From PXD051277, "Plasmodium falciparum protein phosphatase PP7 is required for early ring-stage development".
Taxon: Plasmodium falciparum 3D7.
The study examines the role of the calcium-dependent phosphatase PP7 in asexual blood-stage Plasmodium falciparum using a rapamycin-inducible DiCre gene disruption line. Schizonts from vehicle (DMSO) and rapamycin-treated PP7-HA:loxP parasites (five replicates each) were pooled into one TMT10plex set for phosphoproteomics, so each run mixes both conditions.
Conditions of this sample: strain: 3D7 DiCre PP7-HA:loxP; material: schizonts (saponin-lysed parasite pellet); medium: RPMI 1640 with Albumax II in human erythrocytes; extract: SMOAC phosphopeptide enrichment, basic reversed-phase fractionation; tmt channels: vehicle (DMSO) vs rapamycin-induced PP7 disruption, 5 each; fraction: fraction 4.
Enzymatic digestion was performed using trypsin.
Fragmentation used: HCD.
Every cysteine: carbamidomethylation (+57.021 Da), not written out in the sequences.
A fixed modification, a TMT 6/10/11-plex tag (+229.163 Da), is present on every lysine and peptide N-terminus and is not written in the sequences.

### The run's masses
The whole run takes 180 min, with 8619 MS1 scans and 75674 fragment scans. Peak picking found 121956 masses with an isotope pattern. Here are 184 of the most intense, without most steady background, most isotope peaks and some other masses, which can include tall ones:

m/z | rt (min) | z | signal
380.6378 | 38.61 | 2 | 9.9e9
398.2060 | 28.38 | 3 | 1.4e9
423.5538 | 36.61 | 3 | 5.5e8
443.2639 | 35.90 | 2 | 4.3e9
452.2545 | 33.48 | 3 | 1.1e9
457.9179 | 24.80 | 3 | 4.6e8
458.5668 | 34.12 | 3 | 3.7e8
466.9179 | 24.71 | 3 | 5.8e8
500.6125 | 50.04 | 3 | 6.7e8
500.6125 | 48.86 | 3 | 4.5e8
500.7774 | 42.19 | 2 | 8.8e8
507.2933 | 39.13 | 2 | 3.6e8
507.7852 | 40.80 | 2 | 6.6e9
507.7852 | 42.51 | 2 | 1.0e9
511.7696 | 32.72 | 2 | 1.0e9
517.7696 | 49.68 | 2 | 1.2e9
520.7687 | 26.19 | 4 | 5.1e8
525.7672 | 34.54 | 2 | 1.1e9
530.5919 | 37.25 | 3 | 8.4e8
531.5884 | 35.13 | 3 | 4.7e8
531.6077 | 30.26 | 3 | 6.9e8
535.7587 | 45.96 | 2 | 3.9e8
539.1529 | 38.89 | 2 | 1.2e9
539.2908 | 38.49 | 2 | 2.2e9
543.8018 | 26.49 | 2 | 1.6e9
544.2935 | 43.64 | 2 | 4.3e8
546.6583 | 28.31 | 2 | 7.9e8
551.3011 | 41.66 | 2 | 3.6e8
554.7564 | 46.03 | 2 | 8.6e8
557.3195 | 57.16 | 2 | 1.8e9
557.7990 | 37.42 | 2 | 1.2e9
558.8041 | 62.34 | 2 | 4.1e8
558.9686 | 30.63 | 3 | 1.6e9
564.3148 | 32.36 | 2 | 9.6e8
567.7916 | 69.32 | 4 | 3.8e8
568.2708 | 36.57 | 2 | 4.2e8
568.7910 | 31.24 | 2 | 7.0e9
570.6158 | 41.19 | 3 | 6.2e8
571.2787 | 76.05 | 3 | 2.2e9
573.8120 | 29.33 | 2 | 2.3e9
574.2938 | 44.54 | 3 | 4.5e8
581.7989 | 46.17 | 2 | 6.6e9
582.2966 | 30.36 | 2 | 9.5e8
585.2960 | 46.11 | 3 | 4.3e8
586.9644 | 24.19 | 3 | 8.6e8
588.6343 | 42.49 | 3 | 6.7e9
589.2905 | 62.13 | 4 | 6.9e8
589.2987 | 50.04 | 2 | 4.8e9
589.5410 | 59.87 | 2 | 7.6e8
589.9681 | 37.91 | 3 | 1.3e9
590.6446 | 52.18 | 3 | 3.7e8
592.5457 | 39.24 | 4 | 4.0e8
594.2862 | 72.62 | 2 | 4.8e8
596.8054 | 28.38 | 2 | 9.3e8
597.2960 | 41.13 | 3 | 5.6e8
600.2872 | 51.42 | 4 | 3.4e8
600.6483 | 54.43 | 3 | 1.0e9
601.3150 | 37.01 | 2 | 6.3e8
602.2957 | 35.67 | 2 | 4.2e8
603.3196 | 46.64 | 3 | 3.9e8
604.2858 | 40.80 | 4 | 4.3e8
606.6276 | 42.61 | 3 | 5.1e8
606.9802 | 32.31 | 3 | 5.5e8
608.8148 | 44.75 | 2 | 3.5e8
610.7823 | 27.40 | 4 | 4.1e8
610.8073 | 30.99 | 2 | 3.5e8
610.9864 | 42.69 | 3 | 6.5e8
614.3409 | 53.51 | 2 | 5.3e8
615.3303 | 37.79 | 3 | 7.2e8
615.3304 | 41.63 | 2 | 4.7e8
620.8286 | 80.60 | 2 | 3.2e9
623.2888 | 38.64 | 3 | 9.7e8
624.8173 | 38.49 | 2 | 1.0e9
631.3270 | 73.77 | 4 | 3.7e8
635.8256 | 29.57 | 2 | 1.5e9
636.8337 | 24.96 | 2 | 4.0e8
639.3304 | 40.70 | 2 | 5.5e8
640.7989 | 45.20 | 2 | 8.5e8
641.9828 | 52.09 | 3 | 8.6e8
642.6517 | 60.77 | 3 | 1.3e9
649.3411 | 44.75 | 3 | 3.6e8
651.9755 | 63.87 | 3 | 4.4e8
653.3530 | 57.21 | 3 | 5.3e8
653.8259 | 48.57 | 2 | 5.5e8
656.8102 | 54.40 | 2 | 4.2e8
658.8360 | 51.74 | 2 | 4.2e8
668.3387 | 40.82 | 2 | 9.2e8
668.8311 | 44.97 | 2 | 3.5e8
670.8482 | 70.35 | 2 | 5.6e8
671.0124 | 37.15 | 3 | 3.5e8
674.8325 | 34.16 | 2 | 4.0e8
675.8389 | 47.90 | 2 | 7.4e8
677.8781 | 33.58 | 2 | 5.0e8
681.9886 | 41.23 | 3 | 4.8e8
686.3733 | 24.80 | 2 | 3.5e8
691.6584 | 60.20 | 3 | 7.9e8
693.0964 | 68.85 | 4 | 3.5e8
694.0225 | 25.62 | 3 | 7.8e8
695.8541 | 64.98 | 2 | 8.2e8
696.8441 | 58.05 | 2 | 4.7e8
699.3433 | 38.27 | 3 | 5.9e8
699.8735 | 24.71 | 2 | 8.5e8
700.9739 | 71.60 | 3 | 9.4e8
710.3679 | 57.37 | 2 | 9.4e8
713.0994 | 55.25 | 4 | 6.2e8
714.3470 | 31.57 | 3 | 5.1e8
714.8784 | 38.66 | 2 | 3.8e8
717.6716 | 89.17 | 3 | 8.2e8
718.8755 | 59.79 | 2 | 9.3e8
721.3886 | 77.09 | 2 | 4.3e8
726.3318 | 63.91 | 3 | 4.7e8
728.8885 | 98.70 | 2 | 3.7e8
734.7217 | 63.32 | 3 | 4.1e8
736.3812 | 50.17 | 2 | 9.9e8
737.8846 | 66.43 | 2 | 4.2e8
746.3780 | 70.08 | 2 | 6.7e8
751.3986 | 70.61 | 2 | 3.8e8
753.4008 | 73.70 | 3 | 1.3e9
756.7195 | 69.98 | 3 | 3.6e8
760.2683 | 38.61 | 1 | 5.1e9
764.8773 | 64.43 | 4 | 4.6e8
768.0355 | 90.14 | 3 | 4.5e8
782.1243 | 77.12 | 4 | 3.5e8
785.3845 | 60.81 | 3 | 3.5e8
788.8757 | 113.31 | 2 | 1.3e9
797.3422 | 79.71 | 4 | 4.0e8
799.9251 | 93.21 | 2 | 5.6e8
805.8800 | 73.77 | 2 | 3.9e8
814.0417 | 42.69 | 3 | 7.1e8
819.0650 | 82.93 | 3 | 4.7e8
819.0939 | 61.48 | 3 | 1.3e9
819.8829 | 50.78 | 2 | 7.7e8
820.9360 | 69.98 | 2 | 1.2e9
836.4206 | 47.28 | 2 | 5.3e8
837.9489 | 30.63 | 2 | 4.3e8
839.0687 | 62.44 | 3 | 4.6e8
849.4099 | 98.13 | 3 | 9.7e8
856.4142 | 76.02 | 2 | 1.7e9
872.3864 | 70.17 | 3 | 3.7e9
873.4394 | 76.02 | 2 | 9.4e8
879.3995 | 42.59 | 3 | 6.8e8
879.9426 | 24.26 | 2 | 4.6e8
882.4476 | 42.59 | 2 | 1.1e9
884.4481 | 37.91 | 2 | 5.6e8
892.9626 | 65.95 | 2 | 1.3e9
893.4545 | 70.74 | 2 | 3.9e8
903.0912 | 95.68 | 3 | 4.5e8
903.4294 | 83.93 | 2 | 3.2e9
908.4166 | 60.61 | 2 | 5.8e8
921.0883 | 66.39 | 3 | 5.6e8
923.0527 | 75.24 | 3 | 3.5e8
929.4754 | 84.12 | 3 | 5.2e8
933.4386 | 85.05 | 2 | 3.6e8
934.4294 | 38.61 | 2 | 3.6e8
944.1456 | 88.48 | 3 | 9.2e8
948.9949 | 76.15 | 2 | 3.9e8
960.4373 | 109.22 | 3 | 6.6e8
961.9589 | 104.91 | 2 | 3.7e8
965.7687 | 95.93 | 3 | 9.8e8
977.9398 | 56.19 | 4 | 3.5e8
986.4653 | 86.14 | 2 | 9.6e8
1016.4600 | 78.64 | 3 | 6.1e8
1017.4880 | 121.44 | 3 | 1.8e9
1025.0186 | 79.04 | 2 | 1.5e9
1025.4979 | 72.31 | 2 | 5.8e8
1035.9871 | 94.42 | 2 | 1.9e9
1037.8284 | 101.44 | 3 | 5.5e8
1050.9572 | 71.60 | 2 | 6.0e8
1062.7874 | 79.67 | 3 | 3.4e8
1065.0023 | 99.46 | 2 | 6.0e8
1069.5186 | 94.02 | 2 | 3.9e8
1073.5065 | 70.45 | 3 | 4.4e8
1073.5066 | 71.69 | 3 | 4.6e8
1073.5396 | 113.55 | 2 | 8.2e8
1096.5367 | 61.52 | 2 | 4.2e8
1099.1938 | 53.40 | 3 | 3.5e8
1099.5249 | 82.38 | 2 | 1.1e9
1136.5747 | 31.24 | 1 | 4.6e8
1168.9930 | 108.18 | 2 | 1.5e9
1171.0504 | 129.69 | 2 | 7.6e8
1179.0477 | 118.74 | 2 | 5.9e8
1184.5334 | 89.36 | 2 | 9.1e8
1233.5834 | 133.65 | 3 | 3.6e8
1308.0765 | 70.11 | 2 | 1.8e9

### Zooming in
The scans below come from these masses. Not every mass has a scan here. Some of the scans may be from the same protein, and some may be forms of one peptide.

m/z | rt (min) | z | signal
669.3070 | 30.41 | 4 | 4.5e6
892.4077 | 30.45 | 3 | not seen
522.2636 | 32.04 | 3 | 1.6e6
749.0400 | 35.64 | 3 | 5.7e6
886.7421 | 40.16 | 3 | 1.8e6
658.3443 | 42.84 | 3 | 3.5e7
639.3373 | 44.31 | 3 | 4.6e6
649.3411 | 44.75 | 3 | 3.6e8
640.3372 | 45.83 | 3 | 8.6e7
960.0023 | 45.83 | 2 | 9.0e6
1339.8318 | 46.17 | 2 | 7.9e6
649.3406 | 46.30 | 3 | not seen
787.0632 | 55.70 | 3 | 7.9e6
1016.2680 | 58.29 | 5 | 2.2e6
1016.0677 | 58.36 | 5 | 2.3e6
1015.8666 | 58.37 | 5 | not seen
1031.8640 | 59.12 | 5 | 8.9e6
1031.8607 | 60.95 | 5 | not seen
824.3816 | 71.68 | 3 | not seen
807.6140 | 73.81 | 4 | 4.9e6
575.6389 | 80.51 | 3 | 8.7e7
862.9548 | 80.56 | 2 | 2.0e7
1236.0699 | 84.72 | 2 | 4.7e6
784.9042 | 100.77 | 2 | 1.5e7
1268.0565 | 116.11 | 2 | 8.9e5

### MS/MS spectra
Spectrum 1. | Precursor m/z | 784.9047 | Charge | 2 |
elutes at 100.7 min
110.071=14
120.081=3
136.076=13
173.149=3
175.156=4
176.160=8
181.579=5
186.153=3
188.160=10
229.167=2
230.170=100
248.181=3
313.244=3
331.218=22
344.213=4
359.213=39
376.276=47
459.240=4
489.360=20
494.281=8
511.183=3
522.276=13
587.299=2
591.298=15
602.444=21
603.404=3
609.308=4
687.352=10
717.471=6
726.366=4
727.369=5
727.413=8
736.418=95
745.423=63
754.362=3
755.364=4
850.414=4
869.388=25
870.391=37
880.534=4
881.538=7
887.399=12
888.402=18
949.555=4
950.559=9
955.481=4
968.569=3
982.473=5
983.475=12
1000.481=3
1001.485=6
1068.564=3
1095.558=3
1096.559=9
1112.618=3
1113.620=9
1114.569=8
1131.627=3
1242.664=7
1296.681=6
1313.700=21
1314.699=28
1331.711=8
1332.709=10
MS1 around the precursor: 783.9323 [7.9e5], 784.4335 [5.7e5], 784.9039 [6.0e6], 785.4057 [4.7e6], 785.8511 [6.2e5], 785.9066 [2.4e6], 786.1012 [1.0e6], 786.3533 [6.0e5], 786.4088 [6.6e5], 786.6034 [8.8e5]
Proposed sequence: EYS[Phospho]YDILK
Estimated probability: 99%
Fragment assignments:
mz,ion
376.276,y1
489.360,y2
602.444,y3
717.471,y4
880.534,y5
359.213,b1
522.276,b2
949.555,y6-H3PO4
1112.618,y7-H3PO4
591.298,b3-H3PO4
754.362,b4-H3PO4
869.388,b5-H3PO4
982.473,b6-H3PO4
1095.558,b7-H3PO4
331.218,a1
494.281,a2
136.076,imm(Y)
230.170,cleaved tag

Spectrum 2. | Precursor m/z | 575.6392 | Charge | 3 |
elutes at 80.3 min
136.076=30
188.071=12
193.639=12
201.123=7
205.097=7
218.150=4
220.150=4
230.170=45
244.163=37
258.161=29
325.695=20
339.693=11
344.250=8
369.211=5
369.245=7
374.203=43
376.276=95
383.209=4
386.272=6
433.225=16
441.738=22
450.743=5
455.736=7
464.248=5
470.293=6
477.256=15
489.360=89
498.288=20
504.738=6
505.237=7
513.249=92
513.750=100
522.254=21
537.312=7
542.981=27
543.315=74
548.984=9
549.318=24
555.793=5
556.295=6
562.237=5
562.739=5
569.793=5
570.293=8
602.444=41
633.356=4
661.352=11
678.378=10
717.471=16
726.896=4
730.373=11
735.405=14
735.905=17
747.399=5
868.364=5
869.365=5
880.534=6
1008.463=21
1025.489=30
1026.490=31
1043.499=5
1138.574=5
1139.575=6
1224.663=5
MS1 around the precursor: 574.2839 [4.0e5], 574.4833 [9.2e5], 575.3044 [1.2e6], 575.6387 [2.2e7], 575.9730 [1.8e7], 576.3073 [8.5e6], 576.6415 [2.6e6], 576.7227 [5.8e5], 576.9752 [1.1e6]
Against scan 1, this peptide measures about 156.10 Da heavier. The peaks in common include scan 1's y1, y2, y3, y4 and y5. Moved by the same mass: scan 1's b2 to 678.378 (b3 here).
Proposed sequence: REYS[Phospho]YDILK
Estimated probability: 99%
Fragment assignments:
mz,ion
376.276,y1
489.360,y2
602.444,y3
717.471,y4
880.534,y5
386.272,b1
193.639,b1++
258.161,b2++
678.378,b3
339.693,b3++
562.237,b6++
498.288,b2-NH3
661.352,b3-NH3
747.399,b4-H3PO4
374.203,b4-H3PO4++
455.736,b5-H3PO4++
1025.489,b6-H3PO4
513.249,b6-H3PO4++
1138.574,b7-H3PO4
569.793,b7-H3PO4++
542.981,parent-H3PO4+++
136.076,imm(Y)
230.170,cleaved tag
513.750,b6-H3PO4++ 13C
562.739,b6++ 13C
1026.490,b6-H3PO4 13C
1139.575,b7-H3PO4 13C

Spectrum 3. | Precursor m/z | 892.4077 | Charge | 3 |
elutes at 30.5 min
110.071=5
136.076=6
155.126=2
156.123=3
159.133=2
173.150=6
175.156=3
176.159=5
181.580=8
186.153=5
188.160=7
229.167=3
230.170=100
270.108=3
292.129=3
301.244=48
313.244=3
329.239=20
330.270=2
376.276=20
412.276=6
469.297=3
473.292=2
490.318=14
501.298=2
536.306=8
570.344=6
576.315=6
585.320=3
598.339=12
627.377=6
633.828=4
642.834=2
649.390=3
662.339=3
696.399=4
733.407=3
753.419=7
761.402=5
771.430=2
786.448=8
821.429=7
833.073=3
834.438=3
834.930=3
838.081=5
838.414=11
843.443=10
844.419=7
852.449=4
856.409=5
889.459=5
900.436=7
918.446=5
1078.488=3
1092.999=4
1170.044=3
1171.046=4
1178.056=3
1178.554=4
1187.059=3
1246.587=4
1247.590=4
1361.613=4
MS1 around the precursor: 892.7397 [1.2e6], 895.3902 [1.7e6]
Proposed sequence: VM[Oxidation]GEY[Phospho]QQNDDQNRGSHNK at M+1
Estimated probability: 55%
Other contenders: VM[Oxidation]GEYQQNDDQNRGS[Phospho]HNK at M+1, probability 30%
These differ only in where the modification sits.
Fragment assignments for the leading candidate:
mz,ion
376.276,y1
490.318,y2
627.377,y3
771.430,y5
585.320,y8++
642.834,y9++
329.239,b1
662.339,b4
473.292,y2-NH3
696.399,y4-H2O
753.419,y5-H2O
576.315,y8-H2O++
633.828,y9-H2O++
412.276,b2-CH4SO
469.297,b3-CH4SO
598.339,b4-CH4SO
301.244,a1
110.071,imm(H)
136.076,imm(Y)
230.170,cleaved tag

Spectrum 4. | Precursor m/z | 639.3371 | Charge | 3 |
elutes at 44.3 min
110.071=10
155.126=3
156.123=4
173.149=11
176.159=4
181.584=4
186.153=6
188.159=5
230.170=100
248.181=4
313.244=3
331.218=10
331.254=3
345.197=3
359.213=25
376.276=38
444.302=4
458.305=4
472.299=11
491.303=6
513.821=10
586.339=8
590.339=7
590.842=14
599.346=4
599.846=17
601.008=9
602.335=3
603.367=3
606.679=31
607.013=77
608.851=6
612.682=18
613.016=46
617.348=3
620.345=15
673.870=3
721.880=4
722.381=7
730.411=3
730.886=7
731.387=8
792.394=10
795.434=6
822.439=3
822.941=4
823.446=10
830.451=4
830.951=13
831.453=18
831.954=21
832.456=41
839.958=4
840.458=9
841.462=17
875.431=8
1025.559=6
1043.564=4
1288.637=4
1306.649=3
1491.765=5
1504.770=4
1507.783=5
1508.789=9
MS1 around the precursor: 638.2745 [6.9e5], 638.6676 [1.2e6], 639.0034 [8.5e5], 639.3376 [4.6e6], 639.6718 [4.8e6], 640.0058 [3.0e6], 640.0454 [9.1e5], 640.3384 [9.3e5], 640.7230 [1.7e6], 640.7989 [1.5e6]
Proposed sequence: EINKT[Phospho]GDEDK
Estimated probability: 99%
Fragment assignments:
mz,ion
376.276,y1
491.303,y2
620.345,y3
792.394,y5
359.213,b1
472.299,b2
586.339,b3
602.335,y3-H2O
875.431,y6-H3PO4
673.870,y8-H3PO4++
730.411,y9-H3PO4++
513.821,b5-H3PO4++
599.846,b7-H3PO4++
721.880,b9-H3PO4++
331.218,a1
444.302,a2
606.679,parent-H3PO4+++
230.170,cleaved tag
722.381,b9-H3PO4++ 13C

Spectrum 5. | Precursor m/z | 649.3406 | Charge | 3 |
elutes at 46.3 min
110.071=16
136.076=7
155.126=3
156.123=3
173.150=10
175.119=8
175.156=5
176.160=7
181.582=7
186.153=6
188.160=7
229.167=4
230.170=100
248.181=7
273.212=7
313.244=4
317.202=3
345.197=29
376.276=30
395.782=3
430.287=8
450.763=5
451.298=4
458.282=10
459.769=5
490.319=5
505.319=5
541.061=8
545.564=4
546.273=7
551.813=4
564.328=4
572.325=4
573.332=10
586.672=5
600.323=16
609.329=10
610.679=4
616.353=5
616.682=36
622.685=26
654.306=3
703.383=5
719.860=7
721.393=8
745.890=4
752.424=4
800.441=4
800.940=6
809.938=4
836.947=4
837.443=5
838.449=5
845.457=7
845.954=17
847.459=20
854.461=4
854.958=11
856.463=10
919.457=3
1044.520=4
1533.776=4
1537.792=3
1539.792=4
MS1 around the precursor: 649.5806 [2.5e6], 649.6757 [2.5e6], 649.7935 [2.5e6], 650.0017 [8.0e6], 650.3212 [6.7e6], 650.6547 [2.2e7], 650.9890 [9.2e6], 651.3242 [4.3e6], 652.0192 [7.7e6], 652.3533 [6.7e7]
Proposed sequence: DINKT[Phospho]DSEEK
Estimated probability: 70%
Other contenders: DINKTDS[Phospho]EEK, probability 25%
These differ only in where the modification sits.
Fragment assignments for the leading candidate:
mz,ion
376.276,y1
505.319,y2
721.393,y4
345.197,b1
458.282,b2
572.325,b3
616.353,y3-H2O
703.383,y4-H2O
919.457,y6-H3PO4
752.424,y9-H3PO4++
564.328,b6-H3PO4++
317.202,a1
430.287,a2
616.682,parent-H3PO4+++
654.306,internal KT[Phospho]D
230.170,cleaved tag

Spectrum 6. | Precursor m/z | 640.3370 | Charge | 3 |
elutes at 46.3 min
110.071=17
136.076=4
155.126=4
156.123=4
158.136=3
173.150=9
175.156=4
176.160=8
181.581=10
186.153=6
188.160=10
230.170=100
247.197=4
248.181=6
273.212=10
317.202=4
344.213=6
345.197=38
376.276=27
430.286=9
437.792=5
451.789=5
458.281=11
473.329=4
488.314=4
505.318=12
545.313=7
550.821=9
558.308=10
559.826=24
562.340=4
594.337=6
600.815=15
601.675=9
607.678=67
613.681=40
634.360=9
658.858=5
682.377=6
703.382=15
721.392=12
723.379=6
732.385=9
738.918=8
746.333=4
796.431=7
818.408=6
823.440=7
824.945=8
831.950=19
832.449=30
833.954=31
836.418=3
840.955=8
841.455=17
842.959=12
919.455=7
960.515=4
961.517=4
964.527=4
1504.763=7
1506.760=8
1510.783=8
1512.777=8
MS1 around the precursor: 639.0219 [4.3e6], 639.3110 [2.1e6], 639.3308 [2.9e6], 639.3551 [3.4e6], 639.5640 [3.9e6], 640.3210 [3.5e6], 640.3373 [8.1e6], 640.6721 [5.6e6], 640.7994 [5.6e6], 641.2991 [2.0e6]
Proposed sequence: DISKT[Phospho]DSEEK
Estimated probability: 90%
Other contenders: DISKTDS[Phospho]EEK, probability 5%
These differ only in where the modification sits.
Fragment assignments for the leading candidate:
mz,ion
376.276,y1
505.318,y2
634.360,y3
721.392,y4
836.418,y5
345.197,b1
458.281,b2
545.313,b3
451.789,b4++
703.382,y4-H2O
818.408,y5-H2O
919.455,y6-H3PO4
682.377,y8-H3PO4++
738.918,y9-H3PO4++
550.821,b6-H3PO4++
594.337,b7-H3PO4++
658.858,b8-H3PO4++
723.379,b9-H3PO4++
317.202,a1
430.286,a2
607.678,parent-H3PO4+++
230.170,cleaved tag

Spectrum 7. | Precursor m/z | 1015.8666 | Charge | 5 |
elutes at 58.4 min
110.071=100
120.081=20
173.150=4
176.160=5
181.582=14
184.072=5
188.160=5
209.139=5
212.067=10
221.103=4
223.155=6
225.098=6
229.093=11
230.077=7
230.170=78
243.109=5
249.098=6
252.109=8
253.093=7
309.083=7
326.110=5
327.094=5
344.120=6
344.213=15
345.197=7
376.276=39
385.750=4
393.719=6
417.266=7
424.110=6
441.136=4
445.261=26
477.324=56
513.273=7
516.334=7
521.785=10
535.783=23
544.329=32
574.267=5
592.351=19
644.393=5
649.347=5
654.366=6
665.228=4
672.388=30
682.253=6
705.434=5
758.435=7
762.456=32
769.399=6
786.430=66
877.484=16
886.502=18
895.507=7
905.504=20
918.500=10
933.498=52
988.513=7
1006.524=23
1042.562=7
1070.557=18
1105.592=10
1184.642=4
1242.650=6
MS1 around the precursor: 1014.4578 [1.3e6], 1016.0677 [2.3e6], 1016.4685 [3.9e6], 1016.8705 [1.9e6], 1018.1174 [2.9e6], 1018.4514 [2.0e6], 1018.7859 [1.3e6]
Proposed sequence: NTVQNFHINNNNDNNNDNNNTQQLQHNNNSDHVEDGLDTK
Estimated probability: 90%
Fragment assignments:
mz,ion
376.276,y1
477.324,y2
592.351,y3
705.434,y4
762.456,y5
877.484,y6
1006.524,y7
1105.592,y8
1242.650,y9
344.213,b1
445.261,b2
544.329,b3
672.388,b4
786.430,b5
933.498,b6
1070.557,b7
535.783,b7++
649.347,b9++
988.513,y7-H2O
769.399,b5-NH3
417.266,a2
516.334,a3
644.393,a4
758.435,a5
905.504,a6
1042.562,a7
225.098,internal DH-CO
229.093,internal NN
230.077,internal ND
243.109,internal QN
252.109,internal HN
253.093,internal DH
344.120,internal NND
110.071,imm(H)
120.081,imm(F)
230.170,cleaved tag

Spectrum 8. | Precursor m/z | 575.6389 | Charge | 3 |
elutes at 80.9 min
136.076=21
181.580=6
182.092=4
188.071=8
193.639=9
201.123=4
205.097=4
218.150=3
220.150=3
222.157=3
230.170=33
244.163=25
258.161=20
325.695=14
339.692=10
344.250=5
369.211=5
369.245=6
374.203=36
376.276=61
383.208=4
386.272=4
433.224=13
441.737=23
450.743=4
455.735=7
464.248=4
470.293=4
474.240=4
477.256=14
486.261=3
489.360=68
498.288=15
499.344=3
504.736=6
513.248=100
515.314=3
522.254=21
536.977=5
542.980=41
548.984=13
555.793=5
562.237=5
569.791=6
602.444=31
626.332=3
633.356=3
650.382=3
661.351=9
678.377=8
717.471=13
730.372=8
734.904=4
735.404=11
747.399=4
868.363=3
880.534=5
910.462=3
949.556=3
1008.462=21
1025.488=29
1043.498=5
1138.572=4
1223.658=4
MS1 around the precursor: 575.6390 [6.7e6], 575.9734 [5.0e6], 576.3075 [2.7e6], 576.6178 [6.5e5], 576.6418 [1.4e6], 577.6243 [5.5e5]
Same precursor as scan 2. Shared peaks include that scan's b3, b3++, b6++, y1, y2, y3, y4 and y5.
Proposed sequence: REYS[Phospho]YDILK
Estimated probability: 99%
Fragment assignments:
mz,ion
376.276,y1
489.360,y2
602.444,y3
717.471,y4
880.534,y5
386.272,b1
193.639,b1++
515.314,b2
258.161,b2++
678.377,b3
339.692,b3++
562.237,b6++
949.556,y6-H3PO4
498.288,b2-NH3
661.351,b3-NH3
747.399,b4-H3PO4
374.203,b4-H3PO4++
910.462,b5-H3PO4
455.735,b5-H3PO4++
1025.488,b6-H3PO4
513.248,b6-H3PO4++
1138.572,b7-H3PO4
569.791,b7-H3PO4++
626.332,b8-H3PO4++
650.382,a3
542.980,parent-H3PO4+++
136.076,imm(Y)
230.170,cleaved tag

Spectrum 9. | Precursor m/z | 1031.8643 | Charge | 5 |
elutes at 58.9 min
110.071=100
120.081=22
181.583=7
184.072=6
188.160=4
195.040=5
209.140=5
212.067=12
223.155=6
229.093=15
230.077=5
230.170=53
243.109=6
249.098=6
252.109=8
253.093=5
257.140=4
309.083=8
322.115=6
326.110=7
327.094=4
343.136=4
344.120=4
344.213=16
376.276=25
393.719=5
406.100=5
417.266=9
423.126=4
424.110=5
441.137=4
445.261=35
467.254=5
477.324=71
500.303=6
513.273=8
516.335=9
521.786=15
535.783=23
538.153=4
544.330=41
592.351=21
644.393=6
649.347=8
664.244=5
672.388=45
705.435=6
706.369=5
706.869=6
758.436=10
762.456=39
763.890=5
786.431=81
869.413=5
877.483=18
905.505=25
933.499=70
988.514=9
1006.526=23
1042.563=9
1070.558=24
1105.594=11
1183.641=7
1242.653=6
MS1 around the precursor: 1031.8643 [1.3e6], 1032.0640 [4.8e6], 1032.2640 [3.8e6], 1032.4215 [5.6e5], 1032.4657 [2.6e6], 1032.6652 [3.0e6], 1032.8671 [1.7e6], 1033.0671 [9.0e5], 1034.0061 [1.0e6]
Compared with scan 7, this peptide measures about 79.99 Da heavier. The peaks in common include scan 7's y2, y3, y4, y5, y6, y7, y8 and y9.
Proposed sequence: NTVQNFHINNNNDNNNDNNNTQQLQHNNNS[Phospho]DHVEDGLDTK
Estimated probability: 55%
Other contenders: NTVQNFHINNNNDNNNDNNNT[Phospho]QQLQHNNNSDHVEDGLDTK, probability 35%
These differ only in where the modification sits.
Fragment assignments for the leading candidate:
mz,ion
376.276,y1
477.324,y2
592.351,y3
705.435,y4
762.456,y5
877.483,y6
1006.526,y7
1105.594,y8
1242.653,y9
344.213,b1
445.261,b2
544.330,b3
672.388,b4
786.431,b5
933.499,b6
1070.558,b7
535.783,b7++
1183.641,b8
649.347,b9++
706.369,b10++
988.514,y7-H2O
869.413,b13-NH3++
417.266,a2
516.335,a3
644.393,a4
758.436,a5
905.505,a6
1042.563,a7
229.093,internal NN
230.077,internal ND
243.109,internal QN
252.109,internal HN
253.093,internal DH
343.136,internal NNN
344.120,internal NND
110.071,imm(H)
120.081,imm(F)
230.170,cleaved tag
706.869,b10++ 13C

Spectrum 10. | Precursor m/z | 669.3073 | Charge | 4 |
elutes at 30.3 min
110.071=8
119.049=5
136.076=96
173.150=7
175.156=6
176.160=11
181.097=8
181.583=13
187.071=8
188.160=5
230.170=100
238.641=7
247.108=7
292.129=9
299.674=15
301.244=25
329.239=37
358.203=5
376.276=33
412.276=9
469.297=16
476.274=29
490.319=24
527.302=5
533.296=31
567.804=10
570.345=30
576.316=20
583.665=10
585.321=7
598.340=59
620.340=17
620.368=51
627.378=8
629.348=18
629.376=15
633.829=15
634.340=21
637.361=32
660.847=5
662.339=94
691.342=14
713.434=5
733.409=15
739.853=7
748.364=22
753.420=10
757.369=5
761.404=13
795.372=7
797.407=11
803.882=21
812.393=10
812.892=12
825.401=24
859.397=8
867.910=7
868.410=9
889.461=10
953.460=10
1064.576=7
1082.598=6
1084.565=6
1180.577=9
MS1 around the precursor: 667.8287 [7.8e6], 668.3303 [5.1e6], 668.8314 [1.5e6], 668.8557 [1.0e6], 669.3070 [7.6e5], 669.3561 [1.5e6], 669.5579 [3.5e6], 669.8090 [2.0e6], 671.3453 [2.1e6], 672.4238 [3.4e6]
Proposed sequence: VM[Oxidation]GEYQQNDDQNRGS[Phospho]HNK
Estimated probability: 99%
Fragment assignments:
mz,ion
376.276,y1
490.319,y2
627.378,y3
329.239,b1
476.274,b2
533.296,b3
662.339,b4
825.401,b5
953.460,b6
753.420,y5-H3PO4
576.316,y8-H3PO4++
633.829,y9-H3PO4++
691.342,y10-H3PO4++
748.364,y11-H3PO4++
812.393,y12-H3PO4++
412.276,b2-CH4SO
469.297,b3-CH4SO
598.340,b4-CH4SO
761.404,b5-CH4SO
889.461,b6-CH4SO
301.244,a1
634.340,a4
797.407,a5
187.071,internal GE
292.129,internal YQ
110.071,imm(H)
136.076,imm(Y)
230.170,cleaved tag
812.892,y12-H3PO4++ 13C

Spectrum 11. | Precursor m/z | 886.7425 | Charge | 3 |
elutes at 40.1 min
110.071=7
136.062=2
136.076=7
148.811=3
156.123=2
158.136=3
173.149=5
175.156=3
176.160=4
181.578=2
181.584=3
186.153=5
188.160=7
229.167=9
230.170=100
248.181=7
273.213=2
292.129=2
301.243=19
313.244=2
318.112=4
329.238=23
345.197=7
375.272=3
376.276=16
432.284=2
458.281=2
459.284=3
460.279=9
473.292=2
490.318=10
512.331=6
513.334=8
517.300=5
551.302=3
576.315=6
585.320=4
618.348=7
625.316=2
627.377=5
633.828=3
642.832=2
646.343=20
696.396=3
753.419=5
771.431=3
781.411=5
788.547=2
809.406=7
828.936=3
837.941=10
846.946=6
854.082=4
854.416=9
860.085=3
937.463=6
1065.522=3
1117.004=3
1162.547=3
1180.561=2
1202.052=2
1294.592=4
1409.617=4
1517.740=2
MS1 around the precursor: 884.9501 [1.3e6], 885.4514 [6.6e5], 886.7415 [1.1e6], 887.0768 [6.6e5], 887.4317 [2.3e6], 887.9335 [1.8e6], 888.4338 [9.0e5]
Relative to scan 10, this peptide measures about 15.99 Da lighter. Shared peaks include that scan's b1, y1, y2 and y3. Shifted by that mass: that scan's b2 to 460.279, b3 to 517.300, b4 to 646.343, b5 to 809.406, b6 to 937.463.
Proposed sequence: VMGEYQQNDDQNRGS[Phospho]HNK
Estimated probability: 99%
Fragment assignments:
mz,ion
376.276,y1
490.318,y2
627.377,y3
329.238,b1
460.279,b2
517.300,b3
646.343,b4
809.406,b5
937.463,b6
1065.522,b7
1294.592,b9
1409.617,b10
473.292,y2-NH3
696.396,y4-H3PO4
753.419,y5-H3PO4
576.315,y8-H3PO4++
633.828,y9-H3PO4++
1162.547,b8-NH3
301.243,a1
432.284,a2
618.348,a4
781.411,a5
854.082,parent-H3PO4+++
318.112,internal MGE
110.071,imm(H)
136.076,imm(Y)
230.170,cleaved tag
854.416,parent-H3PO4+++ 13C

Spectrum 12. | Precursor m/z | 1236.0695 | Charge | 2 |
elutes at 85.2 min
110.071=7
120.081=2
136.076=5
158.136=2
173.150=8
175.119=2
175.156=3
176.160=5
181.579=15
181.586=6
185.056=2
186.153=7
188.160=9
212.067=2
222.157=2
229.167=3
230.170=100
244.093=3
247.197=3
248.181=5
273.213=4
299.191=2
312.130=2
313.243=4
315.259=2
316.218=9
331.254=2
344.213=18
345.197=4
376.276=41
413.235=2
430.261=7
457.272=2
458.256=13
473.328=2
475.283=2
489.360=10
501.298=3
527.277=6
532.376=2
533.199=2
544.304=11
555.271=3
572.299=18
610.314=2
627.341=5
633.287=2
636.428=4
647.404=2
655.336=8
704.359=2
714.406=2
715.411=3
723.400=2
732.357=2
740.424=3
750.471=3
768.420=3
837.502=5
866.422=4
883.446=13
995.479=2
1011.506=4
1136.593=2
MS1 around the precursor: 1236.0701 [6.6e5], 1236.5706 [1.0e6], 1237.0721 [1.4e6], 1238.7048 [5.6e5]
Proposed sequence: NNNM[Oxidation]IDQYNS[Phospho]DSNFIK
Estimated probability: 60%
Other contenders: NNNM[Oxidation]IDQY[Phospho]NSDSNFIK, probability 40%
These differ only in where the modification sits.
Fragment assignments for the leading candidate:
mz,ion
376.276,y1
489.360,y2
636.428,y3
750.471,y4
837.502,y5
344.213,b1
458.256,b2
572.299,b3
555.271,b3-NH3
655.336,b4-CH4SO
768.420,b5-CH4SO
883.446,b6-CH4SO
1011.506,b7-CH4SO
316.218,a1
430.261,a2
544.304,a3
120.081,imm(F)
136.076,imm(Y)
230.170,cleaved tag

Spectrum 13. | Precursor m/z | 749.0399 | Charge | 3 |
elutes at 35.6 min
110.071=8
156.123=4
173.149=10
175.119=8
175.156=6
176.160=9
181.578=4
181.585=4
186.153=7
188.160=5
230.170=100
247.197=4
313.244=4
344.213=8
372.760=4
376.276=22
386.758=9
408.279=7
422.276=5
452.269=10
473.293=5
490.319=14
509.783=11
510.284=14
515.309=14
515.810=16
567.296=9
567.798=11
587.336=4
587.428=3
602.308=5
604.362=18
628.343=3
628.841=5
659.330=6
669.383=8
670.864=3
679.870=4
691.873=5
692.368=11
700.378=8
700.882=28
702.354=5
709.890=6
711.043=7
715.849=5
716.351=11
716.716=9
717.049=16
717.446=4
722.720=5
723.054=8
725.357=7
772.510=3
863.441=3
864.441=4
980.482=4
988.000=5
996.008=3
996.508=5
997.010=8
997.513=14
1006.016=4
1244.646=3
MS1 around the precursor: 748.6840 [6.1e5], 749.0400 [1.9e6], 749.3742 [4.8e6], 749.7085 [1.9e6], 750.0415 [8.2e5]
Proposed sequence: NSKDDDS[Phospho]NNINNK
Estimated probability: 99%
Fragment assignments:
mz,ion
376.276,y1
490.319,y2
604.362,y3
717.446,y4
344.213,b1
452.269,b4++
509.783,b5++
567.296,b6++
473.293,y2-NH3
587.336,y3-NH3
715.849,b9-H3PO4++
230.170,cleaved tag
510.284,b5++ 13C
567.798,b6++ 13C

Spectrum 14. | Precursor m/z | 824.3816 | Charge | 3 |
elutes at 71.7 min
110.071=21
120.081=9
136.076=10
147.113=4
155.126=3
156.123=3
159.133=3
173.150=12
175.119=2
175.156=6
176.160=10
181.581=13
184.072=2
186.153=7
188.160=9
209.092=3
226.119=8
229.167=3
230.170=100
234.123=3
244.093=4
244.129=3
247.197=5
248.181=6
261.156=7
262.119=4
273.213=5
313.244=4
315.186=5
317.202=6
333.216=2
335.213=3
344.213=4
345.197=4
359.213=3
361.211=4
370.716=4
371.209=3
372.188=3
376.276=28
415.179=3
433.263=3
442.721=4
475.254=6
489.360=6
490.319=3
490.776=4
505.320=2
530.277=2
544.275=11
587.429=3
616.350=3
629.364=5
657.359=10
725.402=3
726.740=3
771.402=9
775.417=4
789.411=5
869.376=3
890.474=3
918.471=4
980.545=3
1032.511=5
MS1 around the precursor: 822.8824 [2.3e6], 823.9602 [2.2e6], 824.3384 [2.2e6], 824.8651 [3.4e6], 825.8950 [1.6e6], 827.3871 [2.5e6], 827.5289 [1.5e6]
Proposed sequence: NNNM[Oxidation]IDQYNSDS[Phospho]NFIK
Estimated probability: 50%
Other contenders: NNNM[Oxidation]IDQYNS[Phospho]DSNFIK, probability 30%; NNNM[Oxidation]IDQY[Phospho]NSDSNFIK, probability 10%
These differ only in where the modification sits.
Fragment assignments for the leading candidate:
mz,ion
376.276,y1
489.360,y2
1032.511,y6
344.213,b1
120.081,imm(F)
136.076,imm(Y)
230.170,cleaved tag

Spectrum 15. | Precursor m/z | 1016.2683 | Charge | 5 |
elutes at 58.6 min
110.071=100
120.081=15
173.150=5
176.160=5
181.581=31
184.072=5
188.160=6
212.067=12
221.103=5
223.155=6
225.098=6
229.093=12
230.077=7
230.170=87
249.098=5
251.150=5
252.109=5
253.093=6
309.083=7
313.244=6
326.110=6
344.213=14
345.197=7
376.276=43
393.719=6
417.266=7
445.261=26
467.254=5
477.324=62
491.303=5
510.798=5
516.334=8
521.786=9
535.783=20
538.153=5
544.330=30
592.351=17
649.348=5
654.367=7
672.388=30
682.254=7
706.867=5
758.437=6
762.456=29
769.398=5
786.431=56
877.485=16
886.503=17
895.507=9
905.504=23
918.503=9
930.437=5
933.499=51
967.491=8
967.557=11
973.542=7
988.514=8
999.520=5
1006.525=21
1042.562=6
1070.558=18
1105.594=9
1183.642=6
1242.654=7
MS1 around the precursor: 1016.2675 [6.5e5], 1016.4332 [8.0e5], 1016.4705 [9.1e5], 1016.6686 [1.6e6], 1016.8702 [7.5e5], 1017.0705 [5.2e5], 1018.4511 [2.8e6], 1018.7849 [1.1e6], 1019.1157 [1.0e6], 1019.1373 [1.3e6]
Proposed sequence: NTVQNFHINN[Deamidated]NNDNNNDNNNTQQLQHNNNSDHVEDGLDTK at M+1
Estimated probability: 20%
Other contenders: NTVQNFHINNN[Deamidated]NDNNNDNNNTQQLQHNNNSDHVEDGLDTK at M+1, probability 5%; NTVQNFHINNNN[Deamidated]DNNNDNNNTQQLQHNNNSDHVEDGLDTK at M+1, probability 5%; NTVQNFHINNNNDNNNDN[Deamidated]NNTQQLQHNNNSDHVEDGLDTK at M+1, probability 5%
Fragment assignments for the leading candidate:
mz,ion
376.276,y1
477.324,y2
592.351,y3
762.456,y5
877.485,y6
1006.525,y7
1105.594,y8
1242.654,y9
344.213,b1
445.261,b2
544.330,b3
672.388,b4
786.431,b5
933.499,b6
1070.558,b7
535.783,b7++
1183.642,b8
649.348,b9++
988.514,y7-H2O
769.398,b5-NH3
417.266,a2
516.334,a3
758.437,a5
905.504,a6
1042.562,a7
223.155,internal HI-CO
225.098,internal DH-CO
229.093,internal NN
230.077,internal NN[Deamidated]
251.150,internal HI
252.109,internal HN
253.093,internal DH
110.071,imm(H)
120.081,imm(F)
230.170,cleaved tag

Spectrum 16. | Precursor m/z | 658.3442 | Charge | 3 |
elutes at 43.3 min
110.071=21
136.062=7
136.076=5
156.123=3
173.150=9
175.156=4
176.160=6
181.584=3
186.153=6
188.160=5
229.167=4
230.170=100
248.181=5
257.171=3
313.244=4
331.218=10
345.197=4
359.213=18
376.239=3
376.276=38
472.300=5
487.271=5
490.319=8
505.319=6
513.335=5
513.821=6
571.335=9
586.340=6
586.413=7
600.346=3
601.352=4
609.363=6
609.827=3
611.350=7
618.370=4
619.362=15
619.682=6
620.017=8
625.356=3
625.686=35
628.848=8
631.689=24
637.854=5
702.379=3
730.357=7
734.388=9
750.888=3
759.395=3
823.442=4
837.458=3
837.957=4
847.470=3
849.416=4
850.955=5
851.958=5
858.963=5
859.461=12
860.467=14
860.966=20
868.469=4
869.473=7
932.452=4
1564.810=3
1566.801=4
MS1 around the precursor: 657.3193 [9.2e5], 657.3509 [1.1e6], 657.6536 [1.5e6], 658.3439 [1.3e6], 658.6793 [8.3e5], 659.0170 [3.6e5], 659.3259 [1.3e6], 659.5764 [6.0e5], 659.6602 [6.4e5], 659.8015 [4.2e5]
Proposed sequence: EINKT[Phospho]DDENK
Estimated probability: 99%
Fragment assignments:
mz,ion
376.276,y1
490.319,y2
619.362,y3
734.388,y4
849.416,y5
359.213,b1
472.300,b2
586.340,b3
601.352,y3-H2O
932.452,y6-H3PO4
702.379,y8-H3PO4++
513.821,b5-H3PO4++
571.335,b6-H3PO4++
628.848,b7-H3PO4++
331.218,a1
625.686,parent-H3PO4+++
230.170,cleaved tag

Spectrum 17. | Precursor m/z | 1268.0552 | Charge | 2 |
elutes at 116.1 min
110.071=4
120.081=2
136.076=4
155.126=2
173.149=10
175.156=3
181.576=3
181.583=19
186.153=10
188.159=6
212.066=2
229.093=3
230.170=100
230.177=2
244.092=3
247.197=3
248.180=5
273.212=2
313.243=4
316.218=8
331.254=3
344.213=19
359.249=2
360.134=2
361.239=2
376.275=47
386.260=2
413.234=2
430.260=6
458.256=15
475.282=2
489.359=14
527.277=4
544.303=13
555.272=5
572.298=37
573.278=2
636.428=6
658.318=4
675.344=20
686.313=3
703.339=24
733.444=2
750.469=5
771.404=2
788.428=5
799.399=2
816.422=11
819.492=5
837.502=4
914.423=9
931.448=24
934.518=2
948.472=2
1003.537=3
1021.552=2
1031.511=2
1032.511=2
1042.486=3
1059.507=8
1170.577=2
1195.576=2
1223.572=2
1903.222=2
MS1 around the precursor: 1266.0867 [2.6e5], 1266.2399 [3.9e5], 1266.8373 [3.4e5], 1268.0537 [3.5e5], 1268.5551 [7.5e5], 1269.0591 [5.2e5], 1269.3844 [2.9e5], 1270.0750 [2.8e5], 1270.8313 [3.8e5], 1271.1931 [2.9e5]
Proposed sequence: NNNMIDQY[Phospho]NSDS[Phospho]NFIK
Estimated probability: 50%
Other contenders: NNNMIDQY[Phospho]NS[Phospho]DSNFIK, probability 45%
These differ only in where the modification sits.
Fragment assignments for the leading candidate:
mz,ion
376.275,y1
489.359,y2
636.428,y3
750.469,y4
344.213,b1
458.256,b2
572.298,b3
703.339,b4
816.422,b5
931.448,b6
1059.507,b7
359.249,y1-NH3
733.444,y4-NH3
819.492,y5-H3PO4
934.518,y6-H3PO4
1021.552,y7-H3PO4
555.272,b3-NH3
686.313,b4-NH3
799.399,b5-NH3
914.423,b6-NH3
1042.486,b7-NH3
316.218,a1
430.260,a2
544.303,a3
675.344,a4
788.428,a5
1031.511,a7
229.093,internal NN
244.092,internal DQ
360.134,internal NNM
120.081,imm(F)
136.076,imm(Y)
230.170,cleaved tag
1032.511,a7 13C

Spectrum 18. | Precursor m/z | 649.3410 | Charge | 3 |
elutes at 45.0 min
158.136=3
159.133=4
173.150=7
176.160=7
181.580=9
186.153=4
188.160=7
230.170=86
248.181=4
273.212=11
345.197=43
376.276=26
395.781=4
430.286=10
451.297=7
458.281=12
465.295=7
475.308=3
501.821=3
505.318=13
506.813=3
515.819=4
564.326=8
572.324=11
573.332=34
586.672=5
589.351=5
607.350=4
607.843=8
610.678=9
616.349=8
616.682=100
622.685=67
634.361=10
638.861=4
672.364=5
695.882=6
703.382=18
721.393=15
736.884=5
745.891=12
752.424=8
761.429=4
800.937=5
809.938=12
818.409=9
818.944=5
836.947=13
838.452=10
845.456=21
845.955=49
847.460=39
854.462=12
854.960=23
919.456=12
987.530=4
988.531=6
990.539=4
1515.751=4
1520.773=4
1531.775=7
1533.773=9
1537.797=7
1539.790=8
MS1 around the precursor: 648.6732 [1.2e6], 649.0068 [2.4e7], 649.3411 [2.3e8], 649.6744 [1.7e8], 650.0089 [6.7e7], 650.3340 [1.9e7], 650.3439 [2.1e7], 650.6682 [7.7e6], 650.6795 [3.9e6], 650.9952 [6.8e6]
Proposed sequence: DINKT[Phospho]DSEEK
Estimated probability: 60%
Other contenders: DINKTDS[Phospho]EEK, probability 35%
These differ only in where the modification sits.
Fragment assignments for the leading candidate:
mz,ion
376.276,y1
505.318,y2
634.361,y3
721.393,y4
345.197,b1
458.281,b2
572.324,b3
465.295,b4++
616.349,y3-H2O
703.382,y4-H2O
818.409,y5-H2O
919.456,y6-H3PO4
638.861,y7-H3PO4++
695.882,y8-H3PO4++
752.424,y9-H3PO4++
506.813,b5-H3PO4++
564.326,b6-H3PO4++
607.843,b7-H3PO4++
672.364,b8-H3PO4++
736.884,b9-H3PO4++
430.286,a2
616.682,parent-H3PO4+++
230.170,cleaved tag

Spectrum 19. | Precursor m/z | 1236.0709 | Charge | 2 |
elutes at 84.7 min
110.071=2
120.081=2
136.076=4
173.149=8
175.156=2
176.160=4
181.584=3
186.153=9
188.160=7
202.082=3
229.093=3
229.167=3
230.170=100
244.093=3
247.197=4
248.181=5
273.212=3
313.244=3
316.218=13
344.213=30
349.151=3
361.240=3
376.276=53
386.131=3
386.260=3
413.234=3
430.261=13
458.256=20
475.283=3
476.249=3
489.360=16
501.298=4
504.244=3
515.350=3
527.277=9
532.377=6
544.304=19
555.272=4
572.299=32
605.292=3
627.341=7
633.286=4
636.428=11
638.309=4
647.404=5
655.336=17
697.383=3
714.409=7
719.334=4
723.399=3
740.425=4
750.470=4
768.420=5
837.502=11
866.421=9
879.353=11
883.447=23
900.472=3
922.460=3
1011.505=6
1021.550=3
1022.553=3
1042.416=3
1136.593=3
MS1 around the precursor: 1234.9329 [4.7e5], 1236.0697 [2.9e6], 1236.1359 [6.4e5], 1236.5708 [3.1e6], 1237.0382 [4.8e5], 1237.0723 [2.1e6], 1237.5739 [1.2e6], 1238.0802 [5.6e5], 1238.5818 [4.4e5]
Proposed sequence: NNNM[Oxidation]IDQYNS[Phospho]DSNFIK
Estimated probability: 85%
Other contenders: NNNM[Oxidation]IDQY[Phospho]NSDSNFIK, probability 10%
These differ only in where the modification sits.
Fragment assignments for the leading candidate:
mz,ion
376.276,y1
489.360,y2
636.428,y3
750.470,y4
837.502,y5
344.213,b1
458.256,b2
572.299,b3
719.334,b4
1021.550,y7-H3PO4
555.272,b3-NH3
655.336,b4-CH4SO
768.420,b5-CH4SO
883.447,b6-CH4SO
1011.505,b7-CH4SO
316.218,a1
430.261,a2
544.304,a3
202.082,internal SN
229.093,internal NN
244.093,internal DQ
349.151,internal SNF
120.081,imm(F)
136.076,imm(Y)
230.170,cleaved tag
1022.553,y7-H3PO4 13C

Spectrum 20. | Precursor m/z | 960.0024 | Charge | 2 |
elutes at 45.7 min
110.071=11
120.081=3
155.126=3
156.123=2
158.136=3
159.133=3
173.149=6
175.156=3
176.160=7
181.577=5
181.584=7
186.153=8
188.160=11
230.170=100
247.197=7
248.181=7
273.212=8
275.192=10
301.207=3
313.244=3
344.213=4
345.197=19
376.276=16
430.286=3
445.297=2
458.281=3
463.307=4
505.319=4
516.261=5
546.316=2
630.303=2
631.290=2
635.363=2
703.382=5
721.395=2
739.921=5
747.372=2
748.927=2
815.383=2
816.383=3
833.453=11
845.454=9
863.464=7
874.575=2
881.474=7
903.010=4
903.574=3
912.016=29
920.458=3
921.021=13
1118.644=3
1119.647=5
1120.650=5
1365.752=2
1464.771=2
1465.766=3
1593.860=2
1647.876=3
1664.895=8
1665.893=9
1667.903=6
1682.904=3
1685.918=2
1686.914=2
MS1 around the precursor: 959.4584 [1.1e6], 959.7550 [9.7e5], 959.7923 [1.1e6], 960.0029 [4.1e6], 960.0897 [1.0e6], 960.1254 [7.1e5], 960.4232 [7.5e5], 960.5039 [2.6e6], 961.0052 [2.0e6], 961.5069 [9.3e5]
Same neutral mass as scan 6, in a different charge state. A modification may sit on another residue here, which would move the fragments between the two sites. Shared peaks include scan 6's b1, b2, y1 and y2.
Proposed sequence: DISKTDS[Phospho]EEK
Estimated probability: 60%
Other contenders: DISKT[Phospho]DSEEK, probability 15%; DIS[Phospho]KTDSEEK, probability 15%
These differ only in where the modification sits.
Fragment assignments for the leading candidate:
mz,ion
376.276,y1
505.319,y2
345.197,b1
458.281,b2
1118.644,b6
703.382,y4-H3PO4
430.286,a2
230.170,cleaved tag

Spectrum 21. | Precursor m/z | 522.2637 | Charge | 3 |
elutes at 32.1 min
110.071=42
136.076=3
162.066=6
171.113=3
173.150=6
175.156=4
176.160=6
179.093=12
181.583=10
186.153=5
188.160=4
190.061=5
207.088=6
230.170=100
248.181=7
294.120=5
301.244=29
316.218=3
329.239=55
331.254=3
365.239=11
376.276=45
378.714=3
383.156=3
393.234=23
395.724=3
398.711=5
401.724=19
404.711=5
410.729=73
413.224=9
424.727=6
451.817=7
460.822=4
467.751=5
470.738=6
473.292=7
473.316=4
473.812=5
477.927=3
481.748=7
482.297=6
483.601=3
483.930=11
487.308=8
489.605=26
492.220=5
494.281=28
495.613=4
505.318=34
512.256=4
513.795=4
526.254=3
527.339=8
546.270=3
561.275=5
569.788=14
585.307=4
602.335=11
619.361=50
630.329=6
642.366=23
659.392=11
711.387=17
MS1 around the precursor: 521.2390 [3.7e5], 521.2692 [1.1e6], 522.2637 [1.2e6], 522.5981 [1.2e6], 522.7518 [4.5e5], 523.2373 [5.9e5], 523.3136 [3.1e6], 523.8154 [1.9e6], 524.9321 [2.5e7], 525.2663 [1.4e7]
Proposed sequence: VPTDS[Phospho]HNEK
Estimated probability: 99%
Fragment assignments:
mz,ion
376.276,y1
505.318,y2
619.361,y3
378.714,y4++
329.239,b1
527.339,b3
642.366,b4
487.308,y2-H2O
602.335,y3-NH3
413.224,y5-H3PO4++
470.738,y6-H3PO4++
569.788,y8-H3PO4++
711.387,b5-H3PO4
424.727,b6-H3PO4++
481.748,b7-H3PO4++
546.270,b8-H3PO4++
301.244,a1
489.605,parent-H3PO4+++
110.071,imm(H)
230.170,cleaved tag

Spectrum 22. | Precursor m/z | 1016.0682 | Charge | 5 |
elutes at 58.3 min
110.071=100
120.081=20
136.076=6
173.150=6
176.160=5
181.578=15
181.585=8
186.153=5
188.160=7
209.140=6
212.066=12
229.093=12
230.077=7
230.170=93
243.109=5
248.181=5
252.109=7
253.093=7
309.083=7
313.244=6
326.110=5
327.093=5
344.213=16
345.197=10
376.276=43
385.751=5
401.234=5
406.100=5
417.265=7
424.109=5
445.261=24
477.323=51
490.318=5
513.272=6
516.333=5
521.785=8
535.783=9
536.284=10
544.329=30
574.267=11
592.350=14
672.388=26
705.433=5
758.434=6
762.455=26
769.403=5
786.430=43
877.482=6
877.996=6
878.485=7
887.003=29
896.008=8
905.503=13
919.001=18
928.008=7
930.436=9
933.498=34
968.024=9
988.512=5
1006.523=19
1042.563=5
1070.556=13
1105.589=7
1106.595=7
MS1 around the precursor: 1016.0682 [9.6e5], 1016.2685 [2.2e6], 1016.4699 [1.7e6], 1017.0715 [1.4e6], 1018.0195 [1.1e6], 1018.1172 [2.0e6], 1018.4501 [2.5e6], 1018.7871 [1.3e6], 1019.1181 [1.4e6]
Proposed sequence: NTVQNFHINN[Deamidated]NNDNNNDNNNTQQLQHNNNSDHVEDGLDTK
Estimated probability: 5%
Other contenders: NTVQNFHIN[Deamidated]NNNDNNNDNNNTQQLQHNNNSDHVEDGLDTK, probability 5%; NTVQNFHINNNN[Deamidated]DNNNDNNNTQQLQHNNNSDHVEDGLDTK, probability 5%; NTVQNFHINNN[Deamidated]NDNNNDNNNTQQLQHNNNSDHVEDGLDTK, probability 5%
These differ only in where the modification sits.
Fragment assignments for the leading candidate:
mz,ion
376.276,y1
477.323,y2
592.350,y3
705.433,y4
762.455,y5
877.482,y6
1006.523,y7
1105.589,y8
344.213,b1
445.261,b2
544.329,b3
672.388,b4
786.430,b5
933.498,b6
1070.556,b7
535.783,b7++
988.512,y7-H2O
769.403,b5-NH3
417.265,a2
516.333,a3
758.434,a5
905.503,a6
1042.563,a7
229.093,internal NN
230.077,internal NN[Deamidated]
243.109,internal QN
252.109,internal HN
253.093,internal DH
110.071,imm(H)
120.081,imm(F)
230.170,cleaved tag
536.284,b7++ 13C
878.485,y6 13C
1106.595,y8 13C

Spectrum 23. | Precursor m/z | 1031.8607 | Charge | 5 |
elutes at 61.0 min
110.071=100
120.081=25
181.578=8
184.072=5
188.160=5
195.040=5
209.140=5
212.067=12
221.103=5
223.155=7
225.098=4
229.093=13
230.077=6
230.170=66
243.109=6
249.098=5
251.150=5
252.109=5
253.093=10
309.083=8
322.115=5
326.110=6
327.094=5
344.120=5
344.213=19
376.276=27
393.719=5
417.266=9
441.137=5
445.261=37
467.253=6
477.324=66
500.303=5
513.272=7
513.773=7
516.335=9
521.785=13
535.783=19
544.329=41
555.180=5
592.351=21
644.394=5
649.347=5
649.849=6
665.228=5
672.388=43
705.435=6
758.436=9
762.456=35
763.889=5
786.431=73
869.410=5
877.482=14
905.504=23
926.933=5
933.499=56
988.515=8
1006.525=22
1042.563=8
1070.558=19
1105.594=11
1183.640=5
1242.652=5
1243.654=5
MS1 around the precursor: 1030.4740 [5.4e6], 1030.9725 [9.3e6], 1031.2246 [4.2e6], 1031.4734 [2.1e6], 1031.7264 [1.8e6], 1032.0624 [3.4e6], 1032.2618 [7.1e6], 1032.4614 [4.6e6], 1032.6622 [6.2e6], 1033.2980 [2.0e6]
Relative to scan 7, the neutral mass is about 79.97 Da heavier. The peaks in common include scan 7's y2, y3, y4, y5, y6, y7, y8 and y9.
Proposed sequence: NTVQNFHINNNNDNNNDNNNTQQLQHNNNS[Phospho]DHVEDGLDTK
Estimated probability: 55%
Other contenders: NTVQNFHINNNNDNNNDNNNT[Phospho]QQLQHNNNSDHVEDGLDTK, probability 35%
These differ only in where the modification sits.
Fragment assignments for the leading candidate:
mz,ion
376.276,y1
477.324,y2
592.351,y3
705.435,y4
762.456,y5
877.482,y6
1006.525,y7
1105.594,y8
1242.652,y9
344.213,b1
445.261,b2
544.329,b3
672.388,b4
786.431,b5
933.499,b6
1070.558,b7
535.783,b7++
1183.640,b8
649.347,b9++
988.515,y7-H2O
869.410,b13-NH3++
417.266,a2
516.335,a3
644.394,a4
758.436,a5
905.504,a6
1042.563,a7
223.155,internal HI-CO
225.098,internal DH-CO
229.093,internal NN
230.077,internal ND
243.109,internal QN
251.150,internal HI
252.109,internal HN
253.093,internal DH
344.120,internal NND
110.071,imm(H)
120.081,imm(F)
230.170,cleaved tag
649.849,b9++ 13C
1243.654,y9 13C

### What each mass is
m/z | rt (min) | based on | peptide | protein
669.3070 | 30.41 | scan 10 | VM[Oxidation]GEYQQNDDQNRGS[Phospho]HNK | Bromodomain protein, putative (Q8IK82)
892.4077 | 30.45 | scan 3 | VM[Oxidation]GEY[Phospho]QQNDDQNRGSHNK at M+1 (site uncertain) | Bromodomain protein, putative (Q8IK82)
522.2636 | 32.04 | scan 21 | VPTDS[Phospho]HNEK | FPL domain-containing protein (A0A143ZX45)
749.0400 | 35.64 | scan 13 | NSKDDDS[Phospho]NNINNK | FPL domain-containing protein (A0A143ZX45)
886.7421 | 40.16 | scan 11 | VMGEYQQNDDQNRGS[Phospho]HNK | Bromodomain protein, putative (Q8IK82)
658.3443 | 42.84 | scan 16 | EINKT[Phospho]DDENK | FPL domain-containing protein (A0A143ZX45)
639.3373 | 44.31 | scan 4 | EINKT[Phospho]GDEDK | FPL domain-containing protein (A0A143ZX45)
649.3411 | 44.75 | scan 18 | DINKT[Phospho]DSEEK (site uncertain) | FPL domain-containing protein (A0A143ZX45)
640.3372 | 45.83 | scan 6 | DISKT[Phospho]DSEEK (site uncertain) | FPL domain-containing protein (A0A143ZX45)
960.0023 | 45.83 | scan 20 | DISKTDS[Phospho]EEK (site uncertain) | FPL domain-containing protein (A0A143ZX45)
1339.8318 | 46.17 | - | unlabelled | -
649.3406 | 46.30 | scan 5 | DINKT[Phospho]DSEEK (site uncertain) | FPL domain-containing protein (A0A143ZX45)
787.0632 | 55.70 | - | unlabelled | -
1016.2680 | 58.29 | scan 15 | NTVQNFHINN[Deamidated]NNDNNNDNNNTQQLQHNNNSDHVEDGLDTK at M+1 (only a guess) | Bromodomain protein, putative (Q8IK82), if the peptide is right
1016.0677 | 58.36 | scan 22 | NTVQNFHINN[Deamidated]NNDNNNDNNNTQQLQHNNNSDHVEDGLDTK (only a guess) | Bromodomain protein, putative (Q8IK82), if the peptide is right
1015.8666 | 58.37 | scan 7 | NTVQNFHINNNNDNNNDNNNTQQLQHNNNSDHVEDGLDTK | Bromodomain protein, putative (Q8IK82)
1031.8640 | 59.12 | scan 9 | NTVQNFHINNNNDNNNDNNNTQQLQHNNNS[Phospho]DHVEDGLDTK (site uncertain) | Bromodomain protein, putative (Q8IK82)
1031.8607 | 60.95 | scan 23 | NTVQNFHINNNNDNNNDNNNTQQLQHNNNS[Phospho]DHVEDGLDTK (site uncertain) | Bromodomain protein, putative (Q8IK82)
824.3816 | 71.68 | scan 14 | NNNM[Oxidation]IDQYNSDS[Phospho]NFIK (site uncertain) | FPL domain-containing protein (A0A143ZX45)
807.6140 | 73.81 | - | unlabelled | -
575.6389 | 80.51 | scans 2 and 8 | REYS[Phospho]YDILK | Bromodomain protein, putative (Q8IK82)
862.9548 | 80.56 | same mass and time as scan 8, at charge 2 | REYS[Phospho]YDILK | Bromodomain protein, putative (Q8IK82)
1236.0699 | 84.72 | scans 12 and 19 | NNNM[Oxidation]IDQYNS[Phospho]DSNFIK (site uncertain) | FPL domain-containing protein (A0A143ZX45)
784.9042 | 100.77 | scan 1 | EYS[Phospho]YDILK | Bromodomain protein, putative (Q8IK82)
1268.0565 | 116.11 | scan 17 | NNNMIDQY[Phospho]NSDS[Phospho]NFIK (site uncertain) | FPL domain-containing protein (A0A143ZX45)

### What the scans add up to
- Scans 1, 2, 3, 7, 8, 9, 10, 11 and 23: 4 peptides of Bromodomain protein, putative (PF3D7_1475600, Q8IK82). These scans cover residues 340-348 and 359-416 of its 729 residues. Scans 15 and 22 may belong here too.
- Scans 4, 5, 6, 12, 13, 14, 16, 17, 18, 19, 20 and 21: 7 peptides of FPL domain-containing protein (PF3D7_0619000.2, A0A143ZX45). These scans cover residues 462-470, 495-507, 663-678, 995-1004, 1025-1034 and 1055-1074 of its 1797 residues.